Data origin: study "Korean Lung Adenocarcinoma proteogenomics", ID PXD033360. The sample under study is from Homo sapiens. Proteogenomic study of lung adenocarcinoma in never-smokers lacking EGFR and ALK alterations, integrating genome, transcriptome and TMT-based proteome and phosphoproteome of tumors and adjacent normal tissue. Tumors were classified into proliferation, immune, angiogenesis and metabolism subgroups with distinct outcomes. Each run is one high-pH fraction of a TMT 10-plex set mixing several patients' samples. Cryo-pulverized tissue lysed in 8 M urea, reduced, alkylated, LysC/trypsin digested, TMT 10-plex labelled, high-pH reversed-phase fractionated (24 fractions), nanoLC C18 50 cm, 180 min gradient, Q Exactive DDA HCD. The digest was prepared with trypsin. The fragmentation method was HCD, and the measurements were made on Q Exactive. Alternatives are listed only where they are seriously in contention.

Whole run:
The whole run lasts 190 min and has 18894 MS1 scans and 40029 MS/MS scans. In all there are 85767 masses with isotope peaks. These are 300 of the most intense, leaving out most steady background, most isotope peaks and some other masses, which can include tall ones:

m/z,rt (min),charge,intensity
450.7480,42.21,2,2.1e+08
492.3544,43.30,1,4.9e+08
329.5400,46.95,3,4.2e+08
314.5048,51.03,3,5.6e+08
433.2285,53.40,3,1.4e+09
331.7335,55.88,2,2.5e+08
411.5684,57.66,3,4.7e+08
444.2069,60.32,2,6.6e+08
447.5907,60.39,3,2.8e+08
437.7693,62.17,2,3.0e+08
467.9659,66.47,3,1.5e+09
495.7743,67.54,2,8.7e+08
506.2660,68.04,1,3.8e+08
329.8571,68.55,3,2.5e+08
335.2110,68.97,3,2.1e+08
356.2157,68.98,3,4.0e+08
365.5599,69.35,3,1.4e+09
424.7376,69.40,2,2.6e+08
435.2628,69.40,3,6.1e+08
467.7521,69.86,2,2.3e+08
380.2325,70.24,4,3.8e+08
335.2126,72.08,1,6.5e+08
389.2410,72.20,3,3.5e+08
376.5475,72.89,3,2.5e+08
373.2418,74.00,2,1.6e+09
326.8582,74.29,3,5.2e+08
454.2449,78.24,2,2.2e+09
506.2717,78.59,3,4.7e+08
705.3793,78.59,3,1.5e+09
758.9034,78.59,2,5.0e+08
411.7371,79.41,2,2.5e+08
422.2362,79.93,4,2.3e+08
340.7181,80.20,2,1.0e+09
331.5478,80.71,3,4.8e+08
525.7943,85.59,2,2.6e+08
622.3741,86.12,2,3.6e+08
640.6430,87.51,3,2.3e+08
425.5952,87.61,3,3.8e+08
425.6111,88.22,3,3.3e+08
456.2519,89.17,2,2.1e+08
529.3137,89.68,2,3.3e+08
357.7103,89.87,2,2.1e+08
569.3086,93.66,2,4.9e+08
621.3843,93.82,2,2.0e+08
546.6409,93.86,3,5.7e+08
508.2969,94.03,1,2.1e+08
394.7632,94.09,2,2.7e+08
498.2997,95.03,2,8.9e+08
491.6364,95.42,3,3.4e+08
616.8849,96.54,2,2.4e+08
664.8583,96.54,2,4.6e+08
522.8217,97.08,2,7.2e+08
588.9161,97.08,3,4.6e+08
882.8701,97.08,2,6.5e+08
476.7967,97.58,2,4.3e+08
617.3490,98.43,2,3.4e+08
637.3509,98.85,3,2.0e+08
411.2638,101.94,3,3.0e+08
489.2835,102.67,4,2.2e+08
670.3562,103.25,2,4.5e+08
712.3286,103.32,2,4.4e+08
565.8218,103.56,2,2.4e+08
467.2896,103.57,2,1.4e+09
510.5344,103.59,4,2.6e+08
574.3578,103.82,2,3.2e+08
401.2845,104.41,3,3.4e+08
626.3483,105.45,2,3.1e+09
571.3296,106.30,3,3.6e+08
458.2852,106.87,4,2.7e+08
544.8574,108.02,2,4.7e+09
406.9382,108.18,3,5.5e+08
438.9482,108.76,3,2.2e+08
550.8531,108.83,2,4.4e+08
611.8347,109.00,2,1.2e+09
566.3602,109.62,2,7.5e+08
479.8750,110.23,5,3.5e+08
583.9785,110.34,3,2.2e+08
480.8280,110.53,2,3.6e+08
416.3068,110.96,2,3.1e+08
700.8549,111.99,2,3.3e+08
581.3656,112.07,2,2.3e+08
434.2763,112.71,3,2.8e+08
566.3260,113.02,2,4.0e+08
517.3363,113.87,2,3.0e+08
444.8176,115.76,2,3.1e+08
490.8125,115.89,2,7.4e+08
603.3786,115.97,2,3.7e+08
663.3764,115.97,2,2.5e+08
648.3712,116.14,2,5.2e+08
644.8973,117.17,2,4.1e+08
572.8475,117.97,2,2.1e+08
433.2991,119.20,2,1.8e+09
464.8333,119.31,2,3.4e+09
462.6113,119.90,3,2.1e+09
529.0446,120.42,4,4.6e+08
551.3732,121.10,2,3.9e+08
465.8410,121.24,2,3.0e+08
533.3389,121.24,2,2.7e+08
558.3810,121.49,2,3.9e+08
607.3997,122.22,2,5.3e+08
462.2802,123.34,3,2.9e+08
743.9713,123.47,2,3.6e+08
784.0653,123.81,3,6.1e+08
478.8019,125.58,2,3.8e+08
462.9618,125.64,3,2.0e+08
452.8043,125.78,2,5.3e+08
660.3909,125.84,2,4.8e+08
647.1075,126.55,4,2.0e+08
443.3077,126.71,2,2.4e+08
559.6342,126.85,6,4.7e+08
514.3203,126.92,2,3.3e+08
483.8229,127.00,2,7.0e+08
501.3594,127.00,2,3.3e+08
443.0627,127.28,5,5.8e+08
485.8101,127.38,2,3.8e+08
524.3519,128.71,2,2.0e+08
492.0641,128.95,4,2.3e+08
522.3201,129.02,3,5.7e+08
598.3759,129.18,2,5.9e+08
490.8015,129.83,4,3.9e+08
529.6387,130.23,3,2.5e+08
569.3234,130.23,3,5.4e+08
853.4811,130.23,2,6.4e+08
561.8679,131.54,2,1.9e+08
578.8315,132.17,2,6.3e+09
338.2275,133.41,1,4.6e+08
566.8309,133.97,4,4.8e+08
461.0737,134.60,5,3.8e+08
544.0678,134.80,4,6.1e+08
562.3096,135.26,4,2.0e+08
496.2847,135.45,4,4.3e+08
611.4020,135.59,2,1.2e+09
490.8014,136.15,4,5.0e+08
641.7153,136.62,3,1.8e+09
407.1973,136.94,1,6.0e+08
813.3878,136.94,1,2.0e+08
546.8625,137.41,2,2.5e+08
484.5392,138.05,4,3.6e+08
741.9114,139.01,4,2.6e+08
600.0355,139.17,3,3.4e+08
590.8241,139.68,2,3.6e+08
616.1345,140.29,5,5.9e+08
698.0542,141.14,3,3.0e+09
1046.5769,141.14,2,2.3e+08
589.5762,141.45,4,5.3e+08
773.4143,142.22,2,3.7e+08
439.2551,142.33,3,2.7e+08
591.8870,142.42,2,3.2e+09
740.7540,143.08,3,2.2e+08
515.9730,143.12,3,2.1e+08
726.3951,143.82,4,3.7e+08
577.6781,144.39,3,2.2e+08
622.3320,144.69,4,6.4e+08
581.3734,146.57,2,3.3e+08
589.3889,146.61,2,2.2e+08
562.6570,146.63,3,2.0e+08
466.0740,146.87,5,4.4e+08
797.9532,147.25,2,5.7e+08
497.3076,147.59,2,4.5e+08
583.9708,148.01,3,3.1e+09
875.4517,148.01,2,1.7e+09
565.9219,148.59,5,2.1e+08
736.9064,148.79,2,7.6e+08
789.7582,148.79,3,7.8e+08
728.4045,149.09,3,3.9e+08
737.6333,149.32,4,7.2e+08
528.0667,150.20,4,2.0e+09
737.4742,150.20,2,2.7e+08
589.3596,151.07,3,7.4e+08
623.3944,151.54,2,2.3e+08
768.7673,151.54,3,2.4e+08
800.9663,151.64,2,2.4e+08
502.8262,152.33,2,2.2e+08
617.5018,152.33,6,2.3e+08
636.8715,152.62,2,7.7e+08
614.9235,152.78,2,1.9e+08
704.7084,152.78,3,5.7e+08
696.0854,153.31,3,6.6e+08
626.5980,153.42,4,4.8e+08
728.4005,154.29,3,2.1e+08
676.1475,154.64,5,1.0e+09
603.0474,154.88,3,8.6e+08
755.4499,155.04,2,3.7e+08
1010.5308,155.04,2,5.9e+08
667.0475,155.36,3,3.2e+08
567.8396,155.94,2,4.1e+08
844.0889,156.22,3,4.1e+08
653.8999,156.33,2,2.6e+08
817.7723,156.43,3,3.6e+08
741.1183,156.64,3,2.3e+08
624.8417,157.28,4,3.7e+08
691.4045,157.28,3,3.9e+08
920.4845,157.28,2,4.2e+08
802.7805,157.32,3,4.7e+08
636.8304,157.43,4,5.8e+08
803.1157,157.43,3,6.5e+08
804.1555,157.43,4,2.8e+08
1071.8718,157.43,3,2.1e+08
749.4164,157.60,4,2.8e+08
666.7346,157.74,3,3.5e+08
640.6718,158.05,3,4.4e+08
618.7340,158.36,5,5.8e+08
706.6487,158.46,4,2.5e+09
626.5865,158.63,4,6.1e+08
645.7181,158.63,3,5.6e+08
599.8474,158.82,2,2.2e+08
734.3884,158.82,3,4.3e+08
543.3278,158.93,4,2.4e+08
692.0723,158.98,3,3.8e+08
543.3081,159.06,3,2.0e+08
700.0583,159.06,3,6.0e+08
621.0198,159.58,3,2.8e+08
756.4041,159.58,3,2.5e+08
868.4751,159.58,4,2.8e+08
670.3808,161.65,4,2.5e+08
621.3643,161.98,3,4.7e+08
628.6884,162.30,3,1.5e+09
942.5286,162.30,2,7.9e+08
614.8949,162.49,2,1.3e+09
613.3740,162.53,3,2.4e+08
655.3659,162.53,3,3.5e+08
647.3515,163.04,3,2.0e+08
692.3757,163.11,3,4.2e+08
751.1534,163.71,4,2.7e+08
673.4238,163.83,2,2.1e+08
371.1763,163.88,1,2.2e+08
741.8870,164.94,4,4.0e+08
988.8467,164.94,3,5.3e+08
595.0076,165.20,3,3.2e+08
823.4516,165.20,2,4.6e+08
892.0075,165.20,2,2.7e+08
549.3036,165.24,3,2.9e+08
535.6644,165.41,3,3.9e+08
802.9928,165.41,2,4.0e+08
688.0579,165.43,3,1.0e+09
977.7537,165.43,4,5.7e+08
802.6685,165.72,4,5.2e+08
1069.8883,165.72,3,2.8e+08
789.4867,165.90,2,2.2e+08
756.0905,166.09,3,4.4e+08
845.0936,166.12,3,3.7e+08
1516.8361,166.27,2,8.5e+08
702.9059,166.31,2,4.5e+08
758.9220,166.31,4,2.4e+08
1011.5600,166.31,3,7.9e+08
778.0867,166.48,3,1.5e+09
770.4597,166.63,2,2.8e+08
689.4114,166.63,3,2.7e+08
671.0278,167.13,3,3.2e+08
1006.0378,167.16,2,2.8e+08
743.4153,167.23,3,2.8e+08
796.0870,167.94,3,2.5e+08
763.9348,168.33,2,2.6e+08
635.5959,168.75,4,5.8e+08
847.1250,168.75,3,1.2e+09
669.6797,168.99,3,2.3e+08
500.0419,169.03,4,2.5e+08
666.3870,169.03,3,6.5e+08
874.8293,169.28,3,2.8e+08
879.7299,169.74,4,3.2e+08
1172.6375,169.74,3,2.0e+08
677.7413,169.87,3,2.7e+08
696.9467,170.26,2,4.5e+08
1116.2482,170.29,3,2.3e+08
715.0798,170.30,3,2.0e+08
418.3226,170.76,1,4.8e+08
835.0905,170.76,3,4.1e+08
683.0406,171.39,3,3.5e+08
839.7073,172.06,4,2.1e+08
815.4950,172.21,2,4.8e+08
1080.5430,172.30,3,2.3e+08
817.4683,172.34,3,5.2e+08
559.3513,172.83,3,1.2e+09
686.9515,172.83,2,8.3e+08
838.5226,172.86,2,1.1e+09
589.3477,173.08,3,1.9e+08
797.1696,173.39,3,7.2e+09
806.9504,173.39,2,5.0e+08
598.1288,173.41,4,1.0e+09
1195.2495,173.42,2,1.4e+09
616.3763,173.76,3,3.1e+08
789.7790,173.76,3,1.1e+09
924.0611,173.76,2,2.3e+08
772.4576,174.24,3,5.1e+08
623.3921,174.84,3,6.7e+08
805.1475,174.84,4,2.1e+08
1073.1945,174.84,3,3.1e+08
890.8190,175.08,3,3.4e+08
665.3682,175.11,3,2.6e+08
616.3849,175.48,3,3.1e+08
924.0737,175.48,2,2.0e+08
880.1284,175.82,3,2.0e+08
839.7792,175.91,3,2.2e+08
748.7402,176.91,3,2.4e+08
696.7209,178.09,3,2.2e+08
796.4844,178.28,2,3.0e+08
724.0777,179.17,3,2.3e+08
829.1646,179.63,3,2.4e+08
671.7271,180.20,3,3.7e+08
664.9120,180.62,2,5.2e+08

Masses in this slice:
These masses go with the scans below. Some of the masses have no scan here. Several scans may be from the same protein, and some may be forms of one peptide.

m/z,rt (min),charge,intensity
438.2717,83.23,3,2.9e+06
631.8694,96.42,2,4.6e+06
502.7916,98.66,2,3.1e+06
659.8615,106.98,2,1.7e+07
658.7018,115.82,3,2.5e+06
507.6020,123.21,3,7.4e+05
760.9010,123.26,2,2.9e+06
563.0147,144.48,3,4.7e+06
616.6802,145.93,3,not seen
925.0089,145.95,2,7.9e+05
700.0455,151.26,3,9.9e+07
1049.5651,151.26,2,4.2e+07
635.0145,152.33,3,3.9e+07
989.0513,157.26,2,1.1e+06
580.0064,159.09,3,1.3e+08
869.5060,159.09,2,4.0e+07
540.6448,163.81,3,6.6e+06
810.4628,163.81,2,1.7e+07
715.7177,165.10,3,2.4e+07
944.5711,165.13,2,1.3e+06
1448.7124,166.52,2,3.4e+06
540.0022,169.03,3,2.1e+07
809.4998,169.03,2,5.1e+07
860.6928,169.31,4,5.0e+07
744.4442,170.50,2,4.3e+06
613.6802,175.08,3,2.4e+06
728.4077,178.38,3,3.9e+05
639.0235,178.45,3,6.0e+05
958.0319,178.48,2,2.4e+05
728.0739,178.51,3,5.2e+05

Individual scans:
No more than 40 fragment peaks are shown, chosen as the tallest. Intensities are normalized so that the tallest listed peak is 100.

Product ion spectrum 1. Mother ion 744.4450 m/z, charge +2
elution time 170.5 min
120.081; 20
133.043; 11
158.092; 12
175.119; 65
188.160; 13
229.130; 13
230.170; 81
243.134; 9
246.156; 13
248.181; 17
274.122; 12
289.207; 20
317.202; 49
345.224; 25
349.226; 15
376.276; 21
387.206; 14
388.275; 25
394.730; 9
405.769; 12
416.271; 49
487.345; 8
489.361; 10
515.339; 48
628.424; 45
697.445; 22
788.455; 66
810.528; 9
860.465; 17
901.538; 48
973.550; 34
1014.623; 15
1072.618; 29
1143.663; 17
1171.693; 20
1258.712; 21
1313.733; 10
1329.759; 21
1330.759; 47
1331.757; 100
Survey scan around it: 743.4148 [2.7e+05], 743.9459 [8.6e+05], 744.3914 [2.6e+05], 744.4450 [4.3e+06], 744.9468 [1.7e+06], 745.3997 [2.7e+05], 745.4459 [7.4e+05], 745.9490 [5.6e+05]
Proposed sequence: [TMT6plex]-SVVLC[Carbamidomethyl]LLEVAR [99%]
Source protein: GAS2-like protein 1 (GAS2L1, Q99501)
Annotated peaks:
230.170,tag ion
788.455,b5
175.119,y1
416.271,b2
317.202,b1
901.538,b6
515.339,b3
628.424,b4
973.550,y8
1072.618,y9
388.275,a2
345.224,y3
289.207,a1
1171.693,y10
860.465,y7
1143.663,b8
1014.623,b7
387.206,internal LC[Carbamidomethyl]L
246.156,y2
229.130,y2-NH3
158.092,y1-NH3
274.122,internal LC[Carbamidomethyl]
133.043,Imm-C(cam)
243.134,internal LE
487.345,a3

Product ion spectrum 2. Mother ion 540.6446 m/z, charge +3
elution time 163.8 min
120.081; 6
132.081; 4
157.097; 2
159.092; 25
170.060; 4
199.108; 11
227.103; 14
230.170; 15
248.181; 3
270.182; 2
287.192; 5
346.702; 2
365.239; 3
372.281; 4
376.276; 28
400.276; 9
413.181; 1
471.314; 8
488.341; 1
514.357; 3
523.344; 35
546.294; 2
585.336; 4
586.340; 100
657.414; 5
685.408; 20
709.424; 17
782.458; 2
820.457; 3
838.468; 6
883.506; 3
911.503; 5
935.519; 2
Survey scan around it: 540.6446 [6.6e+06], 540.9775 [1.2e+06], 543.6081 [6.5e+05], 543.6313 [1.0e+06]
Proposed sequence: [TMT6plex]-GIADVPEWFK[TMT6plex] [99%]
Source protein: Acetoacetyl-CoA synthetase (AACS, Q86V21)
Annotated peaks:
586.340,b4
523.344,y2
376.276,y1
159.092,Imm-W
685.408,b5
709.424,y3
230.170,tag ion
227.103,internal PE
199.108,internal PE-CO
400.276,b2
471.314,b3
120.081,Imm-F
838.468,y4
287.192,b1
911.503,b7
657.414,a5
372.281,a2
820.457,y4-H2O
883.506,a7
346.702,y3-NH3 2+
782.458,b6
935.519,y5
413.181,internal PEW

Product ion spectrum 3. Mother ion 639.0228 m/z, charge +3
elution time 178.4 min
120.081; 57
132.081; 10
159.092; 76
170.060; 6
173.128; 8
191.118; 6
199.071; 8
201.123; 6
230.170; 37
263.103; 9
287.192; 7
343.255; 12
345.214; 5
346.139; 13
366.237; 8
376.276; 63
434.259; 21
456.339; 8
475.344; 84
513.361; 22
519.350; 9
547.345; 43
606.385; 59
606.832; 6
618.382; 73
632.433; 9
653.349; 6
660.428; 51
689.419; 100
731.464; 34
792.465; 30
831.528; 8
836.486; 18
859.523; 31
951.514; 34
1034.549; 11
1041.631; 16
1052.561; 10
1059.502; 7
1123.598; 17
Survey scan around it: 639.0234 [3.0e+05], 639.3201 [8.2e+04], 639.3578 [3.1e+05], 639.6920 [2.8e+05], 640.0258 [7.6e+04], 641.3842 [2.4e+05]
Proposed sequence: [TMT6plex]-GFLAAFDTAWMVK[TMT6plex] [99%]
Source protein: [F-actin]-monooxygenase MICAL2 (MICAL2, O94851)
Annotated peaks:
689.419,b5
475.344,y2
159.092,Imm-W
618.382,b4
376.276,y1
606.385,y3
120.081,Imm-F
547.345,b3
230.170,tag ion
951.514,b7
792.465,y4
434.259,b2
836.486,b6
1123.598,b9
1034.549,b8-H2O
1052.561,b8
263.103,internal FD
519.350,a3
287.192,b1

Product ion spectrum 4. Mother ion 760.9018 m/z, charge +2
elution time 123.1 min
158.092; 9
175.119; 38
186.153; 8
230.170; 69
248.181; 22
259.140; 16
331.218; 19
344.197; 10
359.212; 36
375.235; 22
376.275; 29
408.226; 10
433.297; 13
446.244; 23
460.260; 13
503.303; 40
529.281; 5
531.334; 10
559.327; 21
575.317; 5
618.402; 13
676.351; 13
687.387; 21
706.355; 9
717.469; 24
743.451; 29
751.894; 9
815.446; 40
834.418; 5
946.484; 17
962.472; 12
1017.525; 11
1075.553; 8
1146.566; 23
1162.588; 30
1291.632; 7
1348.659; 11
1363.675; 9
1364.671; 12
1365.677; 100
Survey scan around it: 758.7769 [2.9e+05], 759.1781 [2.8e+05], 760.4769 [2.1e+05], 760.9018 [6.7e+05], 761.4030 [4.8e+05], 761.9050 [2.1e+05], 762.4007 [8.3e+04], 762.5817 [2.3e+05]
Proposed sequence: [TMT6plex]-ESLQQMAEVTR [99%]
Source protein: Glucosidase 2 subunit beta (PRKCSH, P14314)
Annotated peaks:
230.170,tag ion
815.446,b5
175.119,y1
359.212,b1
1162.588,y10
1146.566,b8
446.244,b2
375.235,y3
687.387,b4
559.327,b3
331.218,a1
946.484,b6
259.140,y2-NH3
962.472,y8
1017.525,b7
531.334,a3
751.894,prec-H2O 2+
158.092,y1-NH3
706.355,y6
1075.553,y9
834.418,y7
575.317,y5
529.281,y9-H2O 2+

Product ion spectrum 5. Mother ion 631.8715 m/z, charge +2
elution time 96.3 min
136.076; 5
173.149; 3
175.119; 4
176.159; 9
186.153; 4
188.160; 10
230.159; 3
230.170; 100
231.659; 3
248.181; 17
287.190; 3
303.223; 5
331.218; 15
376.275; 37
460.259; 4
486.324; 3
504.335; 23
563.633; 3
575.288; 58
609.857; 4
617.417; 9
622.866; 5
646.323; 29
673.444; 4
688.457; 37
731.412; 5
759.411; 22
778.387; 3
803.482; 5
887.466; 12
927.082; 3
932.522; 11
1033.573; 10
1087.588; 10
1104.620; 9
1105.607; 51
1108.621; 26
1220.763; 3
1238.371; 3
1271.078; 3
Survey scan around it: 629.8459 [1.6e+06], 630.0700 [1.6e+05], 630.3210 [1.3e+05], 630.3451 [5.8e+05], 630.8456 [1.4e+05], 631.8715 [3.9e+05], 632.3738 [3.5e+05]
Proposed sequence: [TMT6plex]-TEDALQK[TMT6plex] [99%]
Source protein: F-actin-uncapping protein LRRC16A (CARMIL1, Q5VZK9)
Annotated peaks:
230.170,tag ion
575.288,b3
688.457,y4
376.275,y1
646.323,b4
504.335,y2
759.411,b5
331.218,b1
887.466,b6
932.522,y6
617.417,y3
731.412,a5
803.482,y5
622.866,prec-H2O 2+
303.223,a1
460.259,b2
486.324,y2-H2O

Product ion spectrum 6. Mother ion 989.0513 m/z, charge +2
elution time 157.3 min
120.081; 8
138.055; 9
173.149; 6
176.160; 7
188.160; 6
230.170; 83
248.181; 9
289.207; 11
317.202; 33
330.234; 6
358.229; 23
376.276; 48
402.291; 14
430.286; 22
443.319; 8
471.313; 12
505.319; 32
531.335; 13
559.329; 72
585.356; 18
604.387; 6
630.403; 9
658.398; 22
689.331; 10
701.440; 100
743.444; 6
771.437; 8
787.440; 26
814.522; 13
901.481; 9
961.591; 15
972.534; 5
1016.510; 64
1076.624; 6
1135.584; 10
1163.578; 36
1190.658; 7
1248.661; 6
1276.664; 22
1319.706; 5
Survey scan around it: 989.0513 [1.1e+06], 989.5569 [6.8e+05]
Proposed sequence: [TMT6plex]-SIEVENDFLPVEK[TMT6plex] [99%]
Source protein: SH3 domain-containing kinase-binding protein 1 (SH3KBP1, Q96B97)
Annotated peaks:
701.440,y4
230.170,tag ion
559.329,b3
1016.510,b7
376.276,y1
1163.578,b8
317.202,b1
505.319,y2
787.440,b5
658.398,b4
1276.664,b9
430.286,b2
961.591,y6
402.291,a2
814.522,y5
531.335,a3
289.207,a1
1135.584,a8
901.481,b6
630.403,a4
120.081,Imm-F
1190.658,y8
604.387,y3
1076.624,y7
1248.661,a9
1319.706,y9

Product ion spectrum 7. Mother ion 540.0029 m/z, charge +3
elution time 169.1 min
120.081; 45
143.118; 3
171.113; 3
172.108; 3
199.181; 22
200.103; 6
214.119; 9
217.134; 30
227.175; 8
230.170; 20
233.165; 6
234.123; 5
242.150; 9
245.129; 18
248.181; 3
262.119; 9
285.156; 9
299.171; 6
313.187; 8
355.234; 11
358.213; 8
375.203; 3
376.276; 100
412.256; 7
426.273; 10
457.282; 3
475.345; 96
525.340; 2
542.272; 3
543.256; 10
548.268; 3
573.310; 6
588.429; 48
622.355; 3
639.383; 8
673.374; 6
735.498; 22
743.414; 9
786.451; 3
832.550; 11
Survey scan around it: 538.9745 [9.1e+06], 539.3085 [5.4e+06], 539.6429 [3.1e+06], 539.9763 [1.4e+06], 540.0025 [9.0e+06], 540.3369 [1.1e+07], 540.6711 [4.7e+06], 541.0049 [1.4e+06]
Proposed sequence: ILQAVNFPFLVK[TMT6plex] [99%]
Source protein: cAMP-dependent protein kinase catalytic subunit alpha (PRKACA, P17612)
Annotated peaks:
376.276,y1
475.345,y2
588.429,y3
120.081,Imm-F
217.134,internal FP-CO
735.498,y4
199.181,a2
230.170,tag ion
245.129,internal FP
355.234,b3
832.550,y5
426.273,b4
262.119,internal NF
242.150,internal LQ
285.156,internal AVN
214.119,internal VN
358.213,internal PFL
639.383,b6
227.175,b2
313.187,internal LQA
412.256,internal LQAV
299.171,internal QAV
200.103,internal QA
234.123,internal NF-CO
786.451,b7
172.108,internal QA-CO
457.282,internal PFLV
143.118,internal AV-CO
622.355,b6-NH3
171.113,internal AV
525.340,b5

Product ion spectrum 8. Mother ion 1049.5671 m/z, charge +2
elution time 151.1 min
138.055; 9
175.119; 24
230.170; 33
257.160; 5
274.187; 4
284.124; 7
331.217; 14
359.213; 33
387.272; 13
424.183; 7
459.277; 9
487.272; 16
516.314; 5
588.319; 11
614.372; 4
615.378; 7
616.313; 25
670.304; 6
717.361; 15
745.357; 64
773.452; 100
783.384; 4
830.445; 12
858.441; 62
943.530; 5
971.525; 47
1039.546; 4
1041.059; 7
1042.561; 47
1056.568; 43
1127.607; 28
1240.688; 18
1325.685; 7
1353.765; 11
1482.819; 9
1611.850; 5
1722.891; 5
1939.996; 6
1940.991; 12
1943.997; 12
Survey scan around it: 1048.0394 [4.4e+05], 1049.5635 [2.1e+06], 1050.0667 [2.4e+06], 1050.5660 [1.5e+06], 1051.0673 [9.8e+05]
Proposed sequence: [TMT6plex]-EQEELLAPADGTVELVR [99%]
Source protein: Thymidine phosphorylase (TYMP, P19971)
Annotated peaks:
773.452,y7
745.357,b4
858.441,b5
1042.561,b7
971.525,b6
1056.568,y10
359.213,b1
230.170,tag ion
1127.607,y11
616.313,b3
175.119,y1
1240.688,y12
487.272,b2
717.361,a4
331.217,a1
387.272,y3
830.445,a5
588.319,a3
1353.765,y13
459.277,a2
1482.819,y14
1325.685,b10
284.124,internal PAD
615.378,y5
1041.059,prec-NH3 2+
1611.850,y15
516.314,y4
1722.891,y16-NH3
257.160,y2-NH3
943.530,a6
1039.546,y10-NH3
274.187,y2

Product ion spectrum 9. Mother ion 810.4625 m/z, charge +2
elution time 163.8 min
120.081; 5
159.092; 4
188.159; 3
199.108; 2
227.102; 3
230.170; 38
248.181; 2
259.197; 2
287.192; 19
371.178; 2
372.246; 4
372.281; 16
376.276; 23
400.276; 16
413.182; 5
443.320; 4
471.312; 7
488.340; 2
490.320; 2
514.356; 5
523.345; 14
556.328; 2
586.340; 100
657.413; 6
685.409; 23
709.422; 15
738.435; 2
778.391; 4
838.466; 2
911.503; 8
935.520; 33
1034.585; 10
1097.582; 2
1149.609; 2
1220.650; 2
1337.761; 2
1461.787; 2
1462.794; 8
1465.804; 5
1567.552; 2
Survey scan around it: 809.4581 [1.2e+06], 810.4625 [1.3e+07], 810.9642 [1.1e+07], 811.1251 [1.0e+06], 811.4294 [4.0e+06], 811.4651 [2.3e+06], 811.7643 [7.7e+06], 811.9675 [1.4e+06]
The same neutral mass as scan 2, at another charge and at about the same time. Shared peaks include that scan's b4, b5, b7, y1, y2, y3, y4 and y5.
Proposed sequence: [TMT6plex]-GIADVPEWFK[TMT6plex] [99%]
Source protein: Acetoacetyl-CoA synthetase (AACS, Q86V21)
Annotated peaks:
586.340,b4
230.170,tag ion
935.520,y5
685.409,b5
376.276,y1
287.192,b1
400.276,b2
372.281,a2
709.422,y3
523.345,y2
1034.585,y6
911.503,b7
471.312,b3
657.413,a5
413.182,internal PEW
120.081,Imm-F
159.092,Imm-W
443.320,a3
227.102,internal PE
1220.650,y8
838.466,y4
1097.582,b8
1149.609,y7
259.197,a1
199.108,internal PE-CO

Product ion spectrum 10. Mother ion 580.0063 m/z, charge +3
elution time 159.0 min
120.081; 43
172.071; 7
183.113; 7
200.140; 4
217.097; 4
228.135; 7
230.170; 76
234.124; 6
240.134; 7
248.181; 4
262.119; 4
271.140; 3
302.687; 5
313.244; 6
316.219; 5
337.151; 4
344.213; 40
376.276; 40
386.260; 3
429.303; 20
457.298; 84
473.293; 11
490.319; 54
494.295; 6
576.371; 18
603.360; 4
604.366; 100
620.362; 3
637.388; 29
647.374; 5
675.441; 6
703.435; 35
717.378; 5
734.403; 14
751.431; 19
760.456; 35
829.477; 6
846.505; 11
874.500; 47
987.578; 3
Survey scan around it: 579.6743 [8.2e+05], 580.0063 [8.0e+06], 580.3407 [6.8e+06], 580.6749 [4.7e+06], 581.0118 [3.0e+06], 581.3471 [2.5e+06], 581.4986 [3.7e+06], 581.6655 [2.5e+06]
Proposed sequence: [TMT6plex]-NLFVGNLNFNK[TMT6plex] [99%]
Source protein: Nucleolin (NCL, P19338)
Annotated peaks:
604.366,b3
457.298,b2
230.170,tag ion
490.319,y2
874.500,b6
120.081,Imm-F
376.276,y1
344.213,b1
760.456,b5
703.435,b4
637.388,y3
429.303,a2
751.431,y4
576.371,a3
734.403,y4-NH3
473.293,y2-NH3
846.505,a6
172.071,internal GN
228.135,internal NL
234.124,internal NF-CO
675.441,a4
316.219,a1
200.140,internal NL-CO
262.119,internal NF
987.578,b7
271.140,internal VGN
620.362,y3-NH3

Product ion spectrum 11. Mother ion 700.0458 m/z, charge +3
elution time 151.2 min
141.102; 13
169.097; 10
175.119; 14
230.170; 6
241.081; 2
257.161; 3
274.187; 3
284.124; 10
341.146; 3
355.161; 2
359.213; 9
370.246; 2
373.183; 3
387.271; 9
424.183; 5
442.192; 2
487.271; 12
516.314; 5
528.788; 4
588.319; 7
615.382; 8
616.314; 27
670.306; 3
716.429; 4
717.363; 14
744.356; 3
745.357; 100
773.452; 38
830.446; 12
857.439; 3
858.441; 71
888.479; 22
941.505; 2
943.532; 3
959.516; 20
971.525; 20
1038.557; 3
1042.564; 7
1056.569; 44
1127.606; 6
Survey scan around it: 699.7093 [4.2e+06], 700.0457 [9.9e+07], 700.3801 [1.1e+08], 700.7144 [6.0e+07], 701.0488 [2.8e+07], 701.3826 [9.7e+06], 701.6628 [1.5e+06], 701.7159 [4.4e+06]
Same neutral mass as scan 8, at another charge and at about the same time. Shared peaks include that scan's y1, y2, y3, y4, y5, y7, y10 and y11.
Proposed sequence: [TMT6plex]-EQEELLAPADGTVELVR [99%]
Source protein: Thymidine phosphorylase (TYMP, P19971)
Annotated peaks:
745.357,b4
858.441,b5
1056.569,y10
773.452,y7
616.314,b3
888.479,y8
971.525,b6
959.516,y9
175.119,y1
717.363,a4
141.102,internal AP-CO
487.271,b2
830.446,a5
169.097,internal AP
284.124,internal PAD
359.213,b1
387.271,y3
615.382,y5
588.319,a3
1042.564,b7
1127.606,y11
230.170,tag ion
516.314,y4
528.788,y10 2+
716.429,y6
341.146,internal PADG
1038.557,y10-H2O
274.187,y2
943.532,a6
257.161,y2-NH3
941.505,y9-H2O
442.192,internal PADGT
370.246,y3-NH3
355.161,internal APAD

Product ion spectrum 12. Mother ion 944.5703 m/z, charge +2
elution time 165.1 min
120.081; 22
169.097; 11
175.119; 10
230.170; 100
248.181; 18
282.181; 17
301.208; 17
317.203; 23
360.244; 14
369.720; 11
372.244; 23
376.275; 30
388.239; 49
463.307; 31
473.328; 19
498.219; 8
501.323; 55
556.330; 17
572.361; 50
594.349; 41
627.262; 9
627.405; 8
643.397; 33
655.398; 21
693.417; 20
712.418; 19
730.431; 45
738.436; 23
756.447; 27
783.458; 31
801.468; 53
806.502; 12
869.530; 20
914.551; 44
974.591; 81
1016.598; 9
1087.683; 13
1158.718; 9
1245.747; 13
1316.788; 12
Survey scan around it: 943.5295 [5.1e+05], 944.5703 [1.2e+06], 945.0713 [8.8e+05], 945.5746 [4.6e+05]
Proposed sequence: [TMT6plex]-SALAASALPALVMSK[TMT6plex] [99%]
Source protein: Large ribosomal subunit protein uL4 (RPL4, P36578)
Annotated peaks:
230.170,tag ion
974.591,y7
501.323,b3
801.468,b7
572.361,b4
388.239,b2
730.431,b6
914.551,b8
594.349,y3
643.397,b5
463.307,y2
783.458,b7-H2O
376.275,y1
317.203,b1
693.417,y4
712.418,b6-H2O
473.328,a3
282.181,internal ALP
360.244,a2
1087.683,y8
1245.747,y10
806.502,y5
1316.788,y11
169.097,internal PA
1158.718,y9

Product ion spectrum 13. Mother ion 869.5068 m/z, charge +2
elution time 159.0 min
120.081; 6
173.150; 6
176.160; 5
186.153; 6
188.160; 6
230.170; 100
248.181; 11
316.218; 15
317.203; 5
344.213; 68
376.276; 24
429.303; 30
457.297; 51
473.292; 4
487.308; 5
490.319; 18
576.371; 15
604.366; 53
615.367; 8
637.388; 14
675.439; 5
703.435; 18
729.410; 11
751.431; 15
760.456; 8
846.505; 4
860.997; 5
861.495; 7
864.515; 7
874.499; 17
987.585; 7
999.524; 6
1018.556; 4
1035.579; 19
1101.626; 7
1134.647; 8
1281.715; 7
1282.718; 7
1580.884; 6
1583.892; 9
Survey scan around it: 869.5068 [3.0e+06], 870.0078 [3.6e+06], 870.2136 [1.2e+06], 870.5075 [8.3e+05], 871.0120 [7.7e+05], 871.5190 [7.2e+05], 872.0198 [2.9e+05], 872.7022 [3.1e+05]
Same neutral mass as scan 10, in a different charge state and at about the same time. Shared peaks include scan 10's b4, b5, b6, b7, y1, y2, y3 and y4.
Proposed sequence: [TMT6plex]-NLFVGNLNFNK[TMT6plex] [99%]
Source protein: Nucleolin (NCL, P19338)
Annotated peaks:
230.170,tag ion
344.213,b1
604.366,b3
457.297,b2
429.303,a2
376.276,y1
1035.579,y7
490.319,y2
703.435,b4
874.499,b6
751.431,y4
316.218,a1
576.371,a3
637.388,y3
1134.647,y8
760.456,b5
861.495,prec-NH3 2+ iso1
987.585,b7
864.515,y5
1282.718,y9 iso1
1101.626,b8
1281.715,y9
120.081,Imm-F
675.439,a4
860.997,prec-NH3 2+
1018.556,y7-NH3
846.505,a6
473.292,y2-NH3

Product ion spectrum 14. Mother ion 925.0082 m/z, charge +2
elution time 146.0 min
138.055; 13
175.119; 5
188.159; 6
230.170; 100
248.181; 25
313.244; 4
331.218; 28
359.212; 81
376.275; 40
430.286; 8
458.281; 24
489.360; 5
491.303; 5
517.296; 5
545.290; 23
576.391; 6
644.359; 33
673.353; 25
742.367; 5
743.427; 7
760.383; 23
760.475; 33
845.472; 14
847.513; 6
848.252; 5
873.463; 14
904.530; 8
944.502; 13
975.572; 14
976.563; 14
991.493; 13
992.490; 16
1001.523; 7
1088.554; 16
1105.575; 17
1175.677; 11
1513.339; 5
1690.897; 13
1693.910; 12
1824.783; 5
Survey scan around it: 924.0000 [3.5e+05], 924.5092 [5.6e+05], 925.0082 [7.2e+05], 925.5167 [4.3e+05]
Proposed sequence: [TMT6plex]-EWQSLAGSPSSK[TMT6plex]L as its M+1 isotope [90%]
Source protein: Peroxisomal bifunctional enzyme (EHHADH, Q08426)
Annotated peaks:
230.170,tag ion
359.212,b1
760.475,y5
331.218,a1
673.353,b3
545.290,b2
760.383,b4
1088.554,b8
975.572,y8
845.472,a5
873.463,b5
944.502,b6
1175.677,y10
904.530,y7
1001.523,b7
847.513,y6
576.391,y3
489.360,y2
742.367,b4-H2O
517.296,a2

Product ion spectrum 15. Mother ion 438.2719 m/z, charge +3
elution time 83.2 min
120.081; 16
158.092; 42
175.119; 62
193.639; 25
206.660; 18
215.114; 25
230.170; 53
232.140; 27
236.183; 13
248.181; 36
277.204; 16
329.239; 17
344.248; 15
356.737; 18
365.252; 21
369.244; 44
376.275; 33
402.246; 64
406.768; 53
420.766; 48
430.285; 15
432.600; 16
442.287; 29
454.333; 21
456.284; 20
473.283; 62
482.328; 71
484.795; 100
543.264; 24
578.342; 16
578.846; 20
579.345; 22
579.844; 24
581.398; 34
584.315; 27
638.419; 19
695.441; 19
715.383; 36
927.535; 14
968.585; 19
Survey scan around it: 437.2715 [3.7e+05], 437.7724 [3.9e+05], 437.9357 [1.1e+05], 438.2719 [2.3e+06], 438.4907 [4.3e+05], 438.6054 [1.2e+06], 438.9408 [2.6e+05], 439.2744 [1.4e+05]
Proposed sequence: [TMT6plex]-RRAVAQGAPR as its M+2 isotope [95%]
Source protein: [F-actin]-monooxygenase MICAL2 (MICAL2, O94851)
Annotated peaks:
484.795,b7 2+
175.119,y1
230.170,tag ion
158.092,y1-NH3
193.639,b1 2+
456.284,b6 2+
695.441,b4-NH3
968.585,b7
356.737,b4 2+

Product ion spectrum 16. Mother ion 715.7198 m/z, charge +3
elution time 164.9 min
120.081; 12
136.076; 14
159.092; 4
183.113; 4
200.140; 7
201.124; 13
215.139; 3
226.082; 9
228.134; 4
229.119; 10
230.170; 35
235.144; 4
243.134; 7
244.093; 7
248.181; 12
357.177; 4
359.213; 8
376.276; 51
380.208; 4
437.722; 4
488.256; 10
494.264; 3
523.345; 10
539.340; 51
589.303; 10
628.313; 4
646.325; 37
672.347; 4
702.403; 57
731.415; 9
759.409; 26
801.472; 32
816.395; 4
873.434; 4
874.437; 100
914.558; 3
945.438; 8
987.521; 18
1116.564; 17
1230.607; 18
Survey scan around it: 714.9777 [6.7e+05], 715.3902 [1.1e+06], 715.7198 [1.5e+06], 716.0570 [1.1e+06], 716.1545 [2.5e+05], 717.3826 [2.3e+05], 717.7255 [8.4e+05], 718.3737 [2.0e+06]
Proposed sequence: [TMT6plex]-EETGIDLENIVYYK[TMT6plex] as its M+1 isotope [99%]
Source protein: [F-actin]-monooxygenase MICAL2 (MICAL2, O94851)
Annotated peaks:
874.437,b6
702.403,y3
376.276,y1
539.340,y2
646.325,b4
230.170,tag ion
801.472,y4
759.409,b5
987.521,b7
1230.607,b9
1116.564,b8
136.076,Imm-Y
201.124,internal ID-CO
488.256,b2
589.303,b3
229.119,internal ID
731.415,a5
226.082,internal EN-H2O
359.213,b1
243.134,internal LE
200.140,internal NI-CO
244.093,internal EN
228.134,internal NI
628.313,b4-H2O
357.177,internal LEN
914.558,y5
215.139,internal LE-CO

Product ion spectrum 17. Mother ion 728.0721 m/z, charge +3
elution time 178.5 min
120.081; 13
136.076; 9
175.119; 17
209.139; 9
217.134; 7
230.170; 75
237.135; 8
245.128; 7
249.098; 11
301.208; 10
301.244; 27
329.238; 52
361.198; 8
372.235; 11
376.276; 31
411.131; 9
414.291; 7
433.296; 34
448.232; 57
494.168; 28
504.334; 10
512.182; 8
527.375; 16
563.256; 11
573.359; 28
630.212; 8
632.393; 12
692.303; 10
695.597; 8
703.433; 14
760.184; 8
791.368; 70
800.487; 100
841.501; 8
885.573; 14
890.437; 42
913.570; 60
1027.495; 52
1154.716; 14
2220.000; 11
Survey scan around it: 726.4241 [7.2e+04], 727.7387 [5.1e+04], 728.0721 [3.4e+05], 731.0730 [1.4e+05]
Proposed sequence: [TMT6plex]-VPFLGGLIQHVVEDSWR as its M+1 isotope [99%]
Source protein: F-box only protein 38 (FBXO38, Q6PIJ6)
Annotated peaks:
800.487,b6
230.170,tag ion
791.368,y6
913.570,b7
448.232,y3
329.238,b1
1027.495,y8
890.437,y7
573.359,b3
301.244,a1
175.119,y1
885.573,a7
1154.716,b9
120.081,Imm-F
563.256,y4
692.303,y5
209.139,internal HV-CO
361.198,y2
237.135,internal HV
245.128,internal PF
217.134,internal PF-CO

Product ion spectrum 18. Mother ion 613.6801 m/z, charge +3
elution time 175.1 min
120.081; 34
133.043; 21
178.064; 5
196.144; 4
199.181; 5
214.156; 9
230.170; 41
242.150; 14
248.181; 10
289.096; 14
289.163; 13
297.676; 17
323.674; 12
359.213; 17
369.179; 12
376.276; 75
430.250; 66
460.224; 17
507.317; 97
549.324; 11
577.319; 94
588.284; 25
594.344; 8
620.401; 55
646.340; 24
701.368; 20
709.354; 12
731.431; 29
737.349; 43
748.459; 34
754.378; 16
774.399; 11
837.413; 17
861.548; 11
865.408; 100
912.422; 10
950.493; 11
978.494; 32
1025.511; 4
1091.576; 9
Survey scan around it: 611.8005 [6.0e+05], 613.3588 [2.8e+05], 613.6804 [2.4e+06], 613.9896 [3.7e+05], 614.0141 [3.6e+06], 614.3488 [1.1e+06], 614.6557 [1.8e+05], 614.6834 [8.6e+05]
Proposed sequence: [TMT6plex]-EAFC[Carbamidomethyl]QLLQLMK[TMT6plex] [99%]
Source protein: Phosphatidylinositol 3,4,5-trisphosphate 5-phosphatase 2 (INPPL1, O15357)
Annotated peaks:
865.408,b5
507.317,y2
577.319,b3
376.276,y1
430.250,b2
620.401,y3
737.349,b4
230.170,tag ion
748.459,y4
120.081,Imm-F
978.494,b6
731.431,y4-NH3
133.043,Imm-C(cam)
359.213,b1
837.413,a5
289.096,internal C[Carbamidomethyl]Q
242.150,internal QL
709.354,a4
549.324,a3
950.493,a6
861.548,y5
214.156,internal QL-CO
1091.576,b7

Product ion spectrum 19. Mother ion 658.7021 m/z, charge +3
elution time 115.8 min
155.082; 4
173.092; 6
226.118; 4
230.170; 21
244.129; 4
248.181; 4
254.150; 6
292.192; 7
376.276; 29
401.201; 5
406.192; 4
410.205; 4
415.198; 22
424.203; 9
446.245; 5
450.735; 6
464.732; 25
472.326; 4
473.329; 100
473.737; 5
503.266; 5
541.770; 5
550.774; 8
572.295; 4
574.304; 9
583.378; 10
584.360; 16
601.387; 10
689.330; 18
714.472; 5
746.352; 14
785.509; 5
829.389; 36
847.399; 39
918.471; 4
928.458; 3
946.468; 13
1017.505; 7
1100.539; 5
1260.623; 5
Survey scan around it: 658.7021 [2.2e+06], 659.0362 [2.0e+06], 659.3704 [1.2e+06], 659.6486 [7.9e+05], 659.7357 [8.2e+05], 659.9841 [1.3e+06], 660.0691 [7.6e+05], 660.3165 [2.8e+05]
Proposed sequence: [TMT6plex]-SEGAN[Deamidated]GTVATAAIQPK[TMT6plex] [99%]
Source protein: SH3 domain-containing kinase-binding protein 1 (SH3KBP1, Q96B97)
Annotated peaks:
473.329,y2
847.399,b7
829.389,b7-H2O
376.276,y1
230.170,tag ion
689.330,b5
584.360,y3-NH3
746.352,b6
946.468,b8
583.378,y3-H2O
601.387,y3
574.304,b4
1017.505,b9
173.092,internal AT
785.509,y5
714.472,y4
446.245,b2
1260.623,b12
1100.539,b10-H2O
503.266,b3
155.082,internal AT-H2O
244.129,internal ATA
226.118,internal QP
918.471,a8
928.458,b8-H2O

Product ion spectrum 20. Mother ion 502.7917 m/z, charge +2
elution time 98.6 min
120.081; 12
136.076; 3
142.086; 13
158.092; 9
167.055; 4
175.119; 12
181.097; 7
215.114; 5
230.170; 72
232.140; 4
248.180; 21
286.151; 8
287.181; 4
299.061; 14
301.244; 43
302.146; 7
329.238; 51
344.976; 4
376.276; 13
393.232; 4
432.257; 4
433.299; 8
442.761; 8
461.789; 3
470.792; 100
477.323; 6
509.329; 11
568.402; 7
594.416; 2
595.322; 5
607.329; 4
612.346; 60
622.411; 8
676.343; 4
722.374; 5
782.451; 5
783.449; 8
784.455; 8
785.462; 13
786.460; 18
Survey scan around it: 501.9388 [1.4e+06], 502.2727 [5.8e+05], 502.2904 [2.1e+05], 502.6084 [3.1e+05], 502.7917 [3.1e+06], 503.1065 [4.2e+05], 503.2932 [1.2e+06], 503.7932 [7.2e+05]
Proposed sequence: [TMT6plex]-VPM[Oxidation]ISGR [98%]
Source protein: Thymidine phosphorylase (TYMP, P19971)
Annotated peaks:
470.792,prec-CH4SO 2+
230.170,tag ion
612.346,y6-CH4SO
329.238,b1
301.244,a1
175.119,y1
509.329,b3-CH4SO
158.092,y1-NH3
622.411,b4-CH4SO
302.146,y3-NH3
215.114,y2-NH3
432.257,y4
232.140,y2
676.343,y6

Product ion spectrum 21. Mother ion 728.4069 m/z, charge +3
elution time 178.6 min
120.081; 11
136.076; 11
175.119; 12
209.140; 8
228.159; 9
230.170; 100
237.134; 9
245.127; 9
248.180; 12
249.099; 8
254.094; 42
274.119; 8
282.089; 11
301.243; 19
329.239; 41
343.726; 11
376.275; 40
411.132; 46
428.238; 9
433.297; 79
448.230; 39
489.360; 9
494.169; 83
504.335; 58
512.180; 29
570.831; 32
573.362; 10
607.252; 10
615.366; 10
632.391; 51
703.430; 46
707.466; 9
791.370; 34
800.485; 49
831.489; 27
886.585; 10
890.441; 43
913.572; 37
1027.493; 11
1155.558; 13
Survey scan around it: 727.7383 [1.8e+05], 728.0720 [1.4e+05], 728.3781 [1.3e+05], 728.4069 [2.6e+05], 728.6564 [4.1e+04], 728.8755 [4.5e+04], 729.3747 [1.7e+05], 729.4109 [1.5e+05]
Proposed sequence: [TMT6plex]-VPFLGGLIQHVVEDSWR as its M+2 isotope [99%]
Source protein: F-box only protein 38 (FBXO38, Q6PIJ6)
Annotated peaks:
230.170,tag ion
800.485,b6
890.441,y7
329.239,b1
448.230,y3
913.572,b7
791.370,y6
301.243,a1
1155.558,y9
175.119,y1
120.081,Imm-F
1027.493,y8
573.362,b3

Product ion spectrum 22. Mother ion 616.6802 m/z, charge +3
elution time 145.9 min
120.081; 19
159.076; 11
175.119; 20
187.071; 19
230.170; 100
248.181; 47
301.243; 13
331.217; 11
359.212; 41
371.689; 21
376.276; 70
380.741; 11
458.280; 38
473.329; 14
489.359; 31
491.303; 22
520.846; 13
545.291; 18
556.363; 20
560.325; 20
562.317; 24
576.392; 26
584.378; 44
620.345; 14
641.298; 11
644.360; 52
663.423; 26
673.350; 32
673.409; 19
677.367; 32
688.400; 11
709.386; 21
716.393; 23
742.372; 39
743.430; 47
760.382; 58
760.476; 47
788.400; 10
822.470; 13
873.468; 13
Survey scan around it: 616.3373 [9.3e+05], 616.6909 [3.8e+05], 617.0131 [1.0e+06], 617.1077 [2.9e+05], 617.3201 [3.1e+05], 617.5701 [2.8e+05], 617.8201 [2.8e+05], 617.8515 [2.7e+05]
Proposed sequence: [TMT6plex]-EWQSLAGSPSSK[TMT6plex]L [99%]
Source protein: Peroxisomal bifunctional enzyme (EHHADH, Q08426)
Annotated peaks:
230.170,tag ion
760.382,b4
760.476,y5
359.212,b1
742.372,b4-H2O
673.350,b3
489.359,y2
576.392,y3
663.423,y4
545.291,b2
873.468,b5
380.741,y5 2+
331.217,a1

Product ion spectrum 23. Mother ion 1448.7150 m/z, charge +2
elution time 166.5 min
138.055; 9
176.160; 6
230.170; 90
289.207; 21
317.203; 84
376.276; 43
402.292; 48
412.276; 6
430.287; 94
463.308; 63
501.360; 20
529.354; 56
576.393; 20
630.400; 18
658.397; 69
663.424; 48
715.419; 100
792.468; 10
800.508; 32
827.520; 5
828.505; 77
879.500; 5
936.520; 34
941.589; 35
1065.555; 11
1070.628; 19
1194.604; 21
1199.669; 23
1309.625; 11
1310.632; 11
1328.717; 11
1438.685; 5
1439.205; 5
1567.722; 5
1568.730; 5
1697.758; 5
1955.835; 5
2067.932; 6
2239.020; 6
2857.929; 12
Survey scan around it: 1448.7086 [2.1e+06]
Proposed sequence: [TMT6plex]-SIVEGIIEEEEEDEEGSESISK[TMT6plex] as its M+1 isotope [99%]
Source protein: Protein phosphatase methylesterase 1 (PPME1, Q9Y570)
Annotated peaks:
715.419,b5
430.287,b2
230.170,tag ion
317.203,b1
828.505,b6
658.397,b4
463.308,y2
529.354,b3
402.292,a2
663.424,y4
376.276,y1
941.589,b7
936.520,y7
800.508,a6
1199.669,b9
1194.604,y9
289.207,a1
576.393,y3
501.360,a3
1070.628,b8
630.400,a4
1310.632,y10 iso1
1328.717,b10
1065.555,y8
1309.625,y10
792.468,y5
2067.932,y16
412.276,b2-H2O
1568.730,y12 iso1
1439.205,prec-H2O 2+
879.500,y6
1567.722,y12
1438.685,y11

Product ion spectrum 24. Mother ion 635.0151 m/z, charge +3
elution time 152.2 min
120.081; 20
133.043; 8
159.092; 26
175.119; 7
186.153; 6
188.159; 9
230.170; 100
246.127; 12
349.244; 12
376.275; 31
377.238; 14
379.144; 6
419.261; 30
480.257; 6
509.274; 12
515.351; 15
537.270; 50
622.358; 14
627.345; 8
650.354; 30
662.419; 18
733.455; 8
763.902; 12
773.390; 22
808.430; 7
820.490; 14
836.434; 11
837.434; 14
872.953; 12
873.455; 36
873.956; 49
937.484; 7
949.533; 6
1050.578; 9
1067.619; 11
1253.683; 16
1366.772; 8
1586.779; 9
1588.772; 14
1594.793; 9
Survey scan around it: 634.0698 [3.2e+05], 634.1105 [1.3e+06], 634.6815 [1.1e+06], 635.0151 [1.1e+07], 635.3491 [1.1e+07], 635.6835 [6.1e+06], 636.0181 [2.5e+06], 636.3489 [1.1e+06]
Proposed sequence: [TMT6plex]-FC[Carbamidomethyl]IWTESAFRK[TMT6plex] [99%]
Source protein: Large ribosomal subunit protein uL4 (RPL4, P36578)
Annotated peaks:
230.170,tag ion
537.270,b2
376.275,y1
650.354,b3
419.261,y5 2+
159.092,Imm-W
120.081,Imm-F
662.419,y3-NH3
1253.683,y8
515.351,y2-NH3
377.238,b1
622.358,a3
820.490,y5-NH3
509.274,a2
763.902,y10 2+
349.244,a1
836.434,b4
1050.578,y7-NH3
627.345,y8 2+
133.043,Imm-C(cam)
733.455,y4-NH3
1366.772,y9
937.484,b5
949.533,y6-NH3

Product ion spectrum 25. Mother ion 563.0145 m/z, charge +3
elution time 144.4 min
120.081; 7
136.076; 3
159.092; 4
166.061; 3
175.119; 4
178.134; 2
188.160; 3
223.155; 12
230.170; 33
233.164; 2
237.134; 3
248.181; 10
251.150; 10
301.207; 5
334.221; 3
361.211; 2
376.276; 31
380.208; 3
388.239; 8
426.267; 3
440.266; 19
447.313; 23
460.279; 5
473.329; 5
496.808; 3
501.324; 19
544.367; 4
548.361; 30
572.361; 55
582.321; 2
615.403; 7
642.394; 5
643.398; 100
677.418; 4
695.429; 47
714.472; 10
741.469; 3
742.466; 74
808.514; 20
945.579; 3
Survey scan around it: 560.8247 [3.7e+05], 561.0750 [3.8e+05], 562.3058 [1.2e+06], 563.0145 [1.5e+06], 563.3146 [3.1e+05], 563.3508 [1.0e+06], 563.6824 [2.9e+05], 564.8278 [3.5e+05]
Proposed sequence: [TMT6plex]-ASLAAVHLFTAK[TMT6plex] [99%]
Source protein: Vacuolar protein sorting-associated protein 51 homolog (VPS51, Q9UID3)
Annotated peaks:
643.398,b5
742.466,b6
572.361,b4
695.429,y4
230.170,tag ion
376.276,y1
548.361,y3
447.313,y2
808.514,y5
501.324,b3
440.266,b7 2+
223.155,internal HL-CO
251.150,internal HL
714.472,a6
388.239,b2
615.403,a5
120.081,Imm-F
473.329,a3
301.207,b1
544.367,a4
677.418,y4-H2O
237.134,internal VH
945.579,y6
496.808,b8 2+

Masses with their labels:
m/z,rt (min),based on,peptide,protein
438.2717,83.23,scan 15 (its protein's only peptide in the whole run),[TMT6plex]-RRAVAQGAPR as its M+2 isotope,MICAL2 (rests on one peptide)
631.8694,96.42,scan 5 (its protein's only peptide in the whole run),[TMT6plex]-TEDALQK[TMT6plex],CARMIL1 (rests on one peptide)
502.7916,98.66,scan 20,[TMT6plex]-VPM[Oxidation]ISGR,TYMP
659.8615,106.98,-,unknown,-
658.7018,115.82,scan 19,[TMT6plex]-SEGAN[Deamidated]GTVATAAIQPK[TMT6plex],SH3KBP1
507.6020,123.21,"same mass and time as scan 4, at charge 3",[TMT6plex]-ESLQQMAEVTR,PRKCSH
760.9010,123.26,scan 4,[TMT6plex]-ESLQQMAEVTR,PRKCSH
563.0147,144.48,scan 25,[TMT6plex]-ASLAAVHLFTAK[TMT6plex],VPS51
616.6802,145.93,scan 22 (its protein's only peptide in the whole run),[TMT6plex]-EWQSLAGSPSSK[TMT6plex]L,EHHADH (rests on one peptide)
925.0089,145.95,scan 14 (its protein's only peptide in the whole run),[TMT6plex]-EWQSLAGSPSSK[TMT6plex]L as its M+1 isotope,EHHADH (rests on one peptide)
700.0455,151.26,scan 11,[TMT6plex]-EQEELLAPADGTVELVR,TYMP
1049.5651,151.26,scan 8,[TMT6plex]-EQEELLAPADGTVELVR,TYMP
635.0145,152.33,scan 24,[TMT6plex]-FC[Carbamidomethyl]IWTESAFRK[TMT6plex],RPL4
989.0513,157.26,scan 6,[TMT6plex]-SIEVENDFLPVEK[TMT6plex],SH3KBP1
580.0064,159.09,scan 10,[TMT6plex]-NLFVGNLNFNK[TMT6plex],NCL
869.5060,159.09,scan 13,[TMT6plex]-NLFVGNLNFNK[TMT6plex],NCL
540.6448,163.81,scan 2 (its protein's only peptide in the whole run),[TMT6plex]-GIADVPEWFK[TMT6plex],AACS (rests on one peptide)
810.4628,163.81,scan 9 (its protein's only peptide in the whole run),[TMT6plex]-GIADVPEWFK[TMT6plex],AACS (rests on one peptide)
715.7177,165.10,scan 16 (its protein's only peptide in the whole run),[TMT6plex]-EETGIDLENIVYYK[TMT6plex] as its M+1 isotope,MICAL2 (rests on one peptide)
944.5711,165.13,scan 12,[TMT6plex]-SALAASALPALVMSK[TMT6plex],RPL4
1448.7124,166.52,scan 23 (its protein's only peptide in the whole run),[TMT6plex]-SIVEGIIEEEEEDEEGSESISK[TMT6plex] as its M+1 isotope,PPME1 (rests on one peptide)
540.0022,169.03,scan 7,ILQAVNFPFLVK[TMT6plex],PRKACA
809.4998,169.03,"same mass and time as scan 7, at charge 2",ILQAVNFPFLVK[TMT6plex],PRKACA
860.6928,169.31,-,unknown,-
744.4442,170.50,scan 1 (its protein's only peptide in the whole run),[TMT6plex]-SVVLC[Carbamidomethyl]LLEVAR,GAS2L1 (rests on one peptide)
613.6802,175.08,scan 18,[TMT6plex]-EAFC[Carbamidomethyl]QLLQLMK[TMT6plex],INPPL1
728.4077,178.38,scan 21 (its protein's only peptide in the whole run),[TMT6plex]-VPFLGGLIQHVVEDSWR as its M+2 isotope,FBXO38 (rests on one peptide)
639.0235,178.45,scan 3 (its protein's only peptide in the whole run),[TMT6plex]-GFLAAFDTAWMVK[TMT6plex],MICAL2 (rests on one peptide)
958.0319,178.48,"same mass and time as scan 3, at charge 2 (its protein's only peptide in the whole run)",[TMT6plex]-GFLAAFDTAWMVK[TMT6plex],MICAL2 (rests on one peptide)
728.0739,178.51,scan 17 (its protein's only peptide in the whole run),[TMT6plex]-VPFLGGLIQHVVEDSWR as its M+1 isotope,FBXO38 (rests on one peptide)

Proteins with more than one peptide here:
- Scans 3, 15 and 16: 3 peptides of [F-actin]-monooxygenase MICAL2 (MICAL2, O94851). These scans cover residues 280-293, 414-426 and 1329-1338 of its 1957 residues.
- Scans 6 and 19: 2 peptides of SH3 domain-containing kinase-binding protein 1 (SH3KBP1, Q96B97). These scans cover residues 193-208 and 230-242 of its 665 residues.
- Scans 8, 11 and 20: 2 peptides of Thymidine phosphorylase (TYMP, P19971). These scans cover residues 140-146 and 377-393 of its 482 residues.
- Scans 12 and 24: 2 peptides of Large ribosomal subunit protein uL4 (RPL4, P36578). These scans cover residues 126-140 and 249-259 of its 427 residues.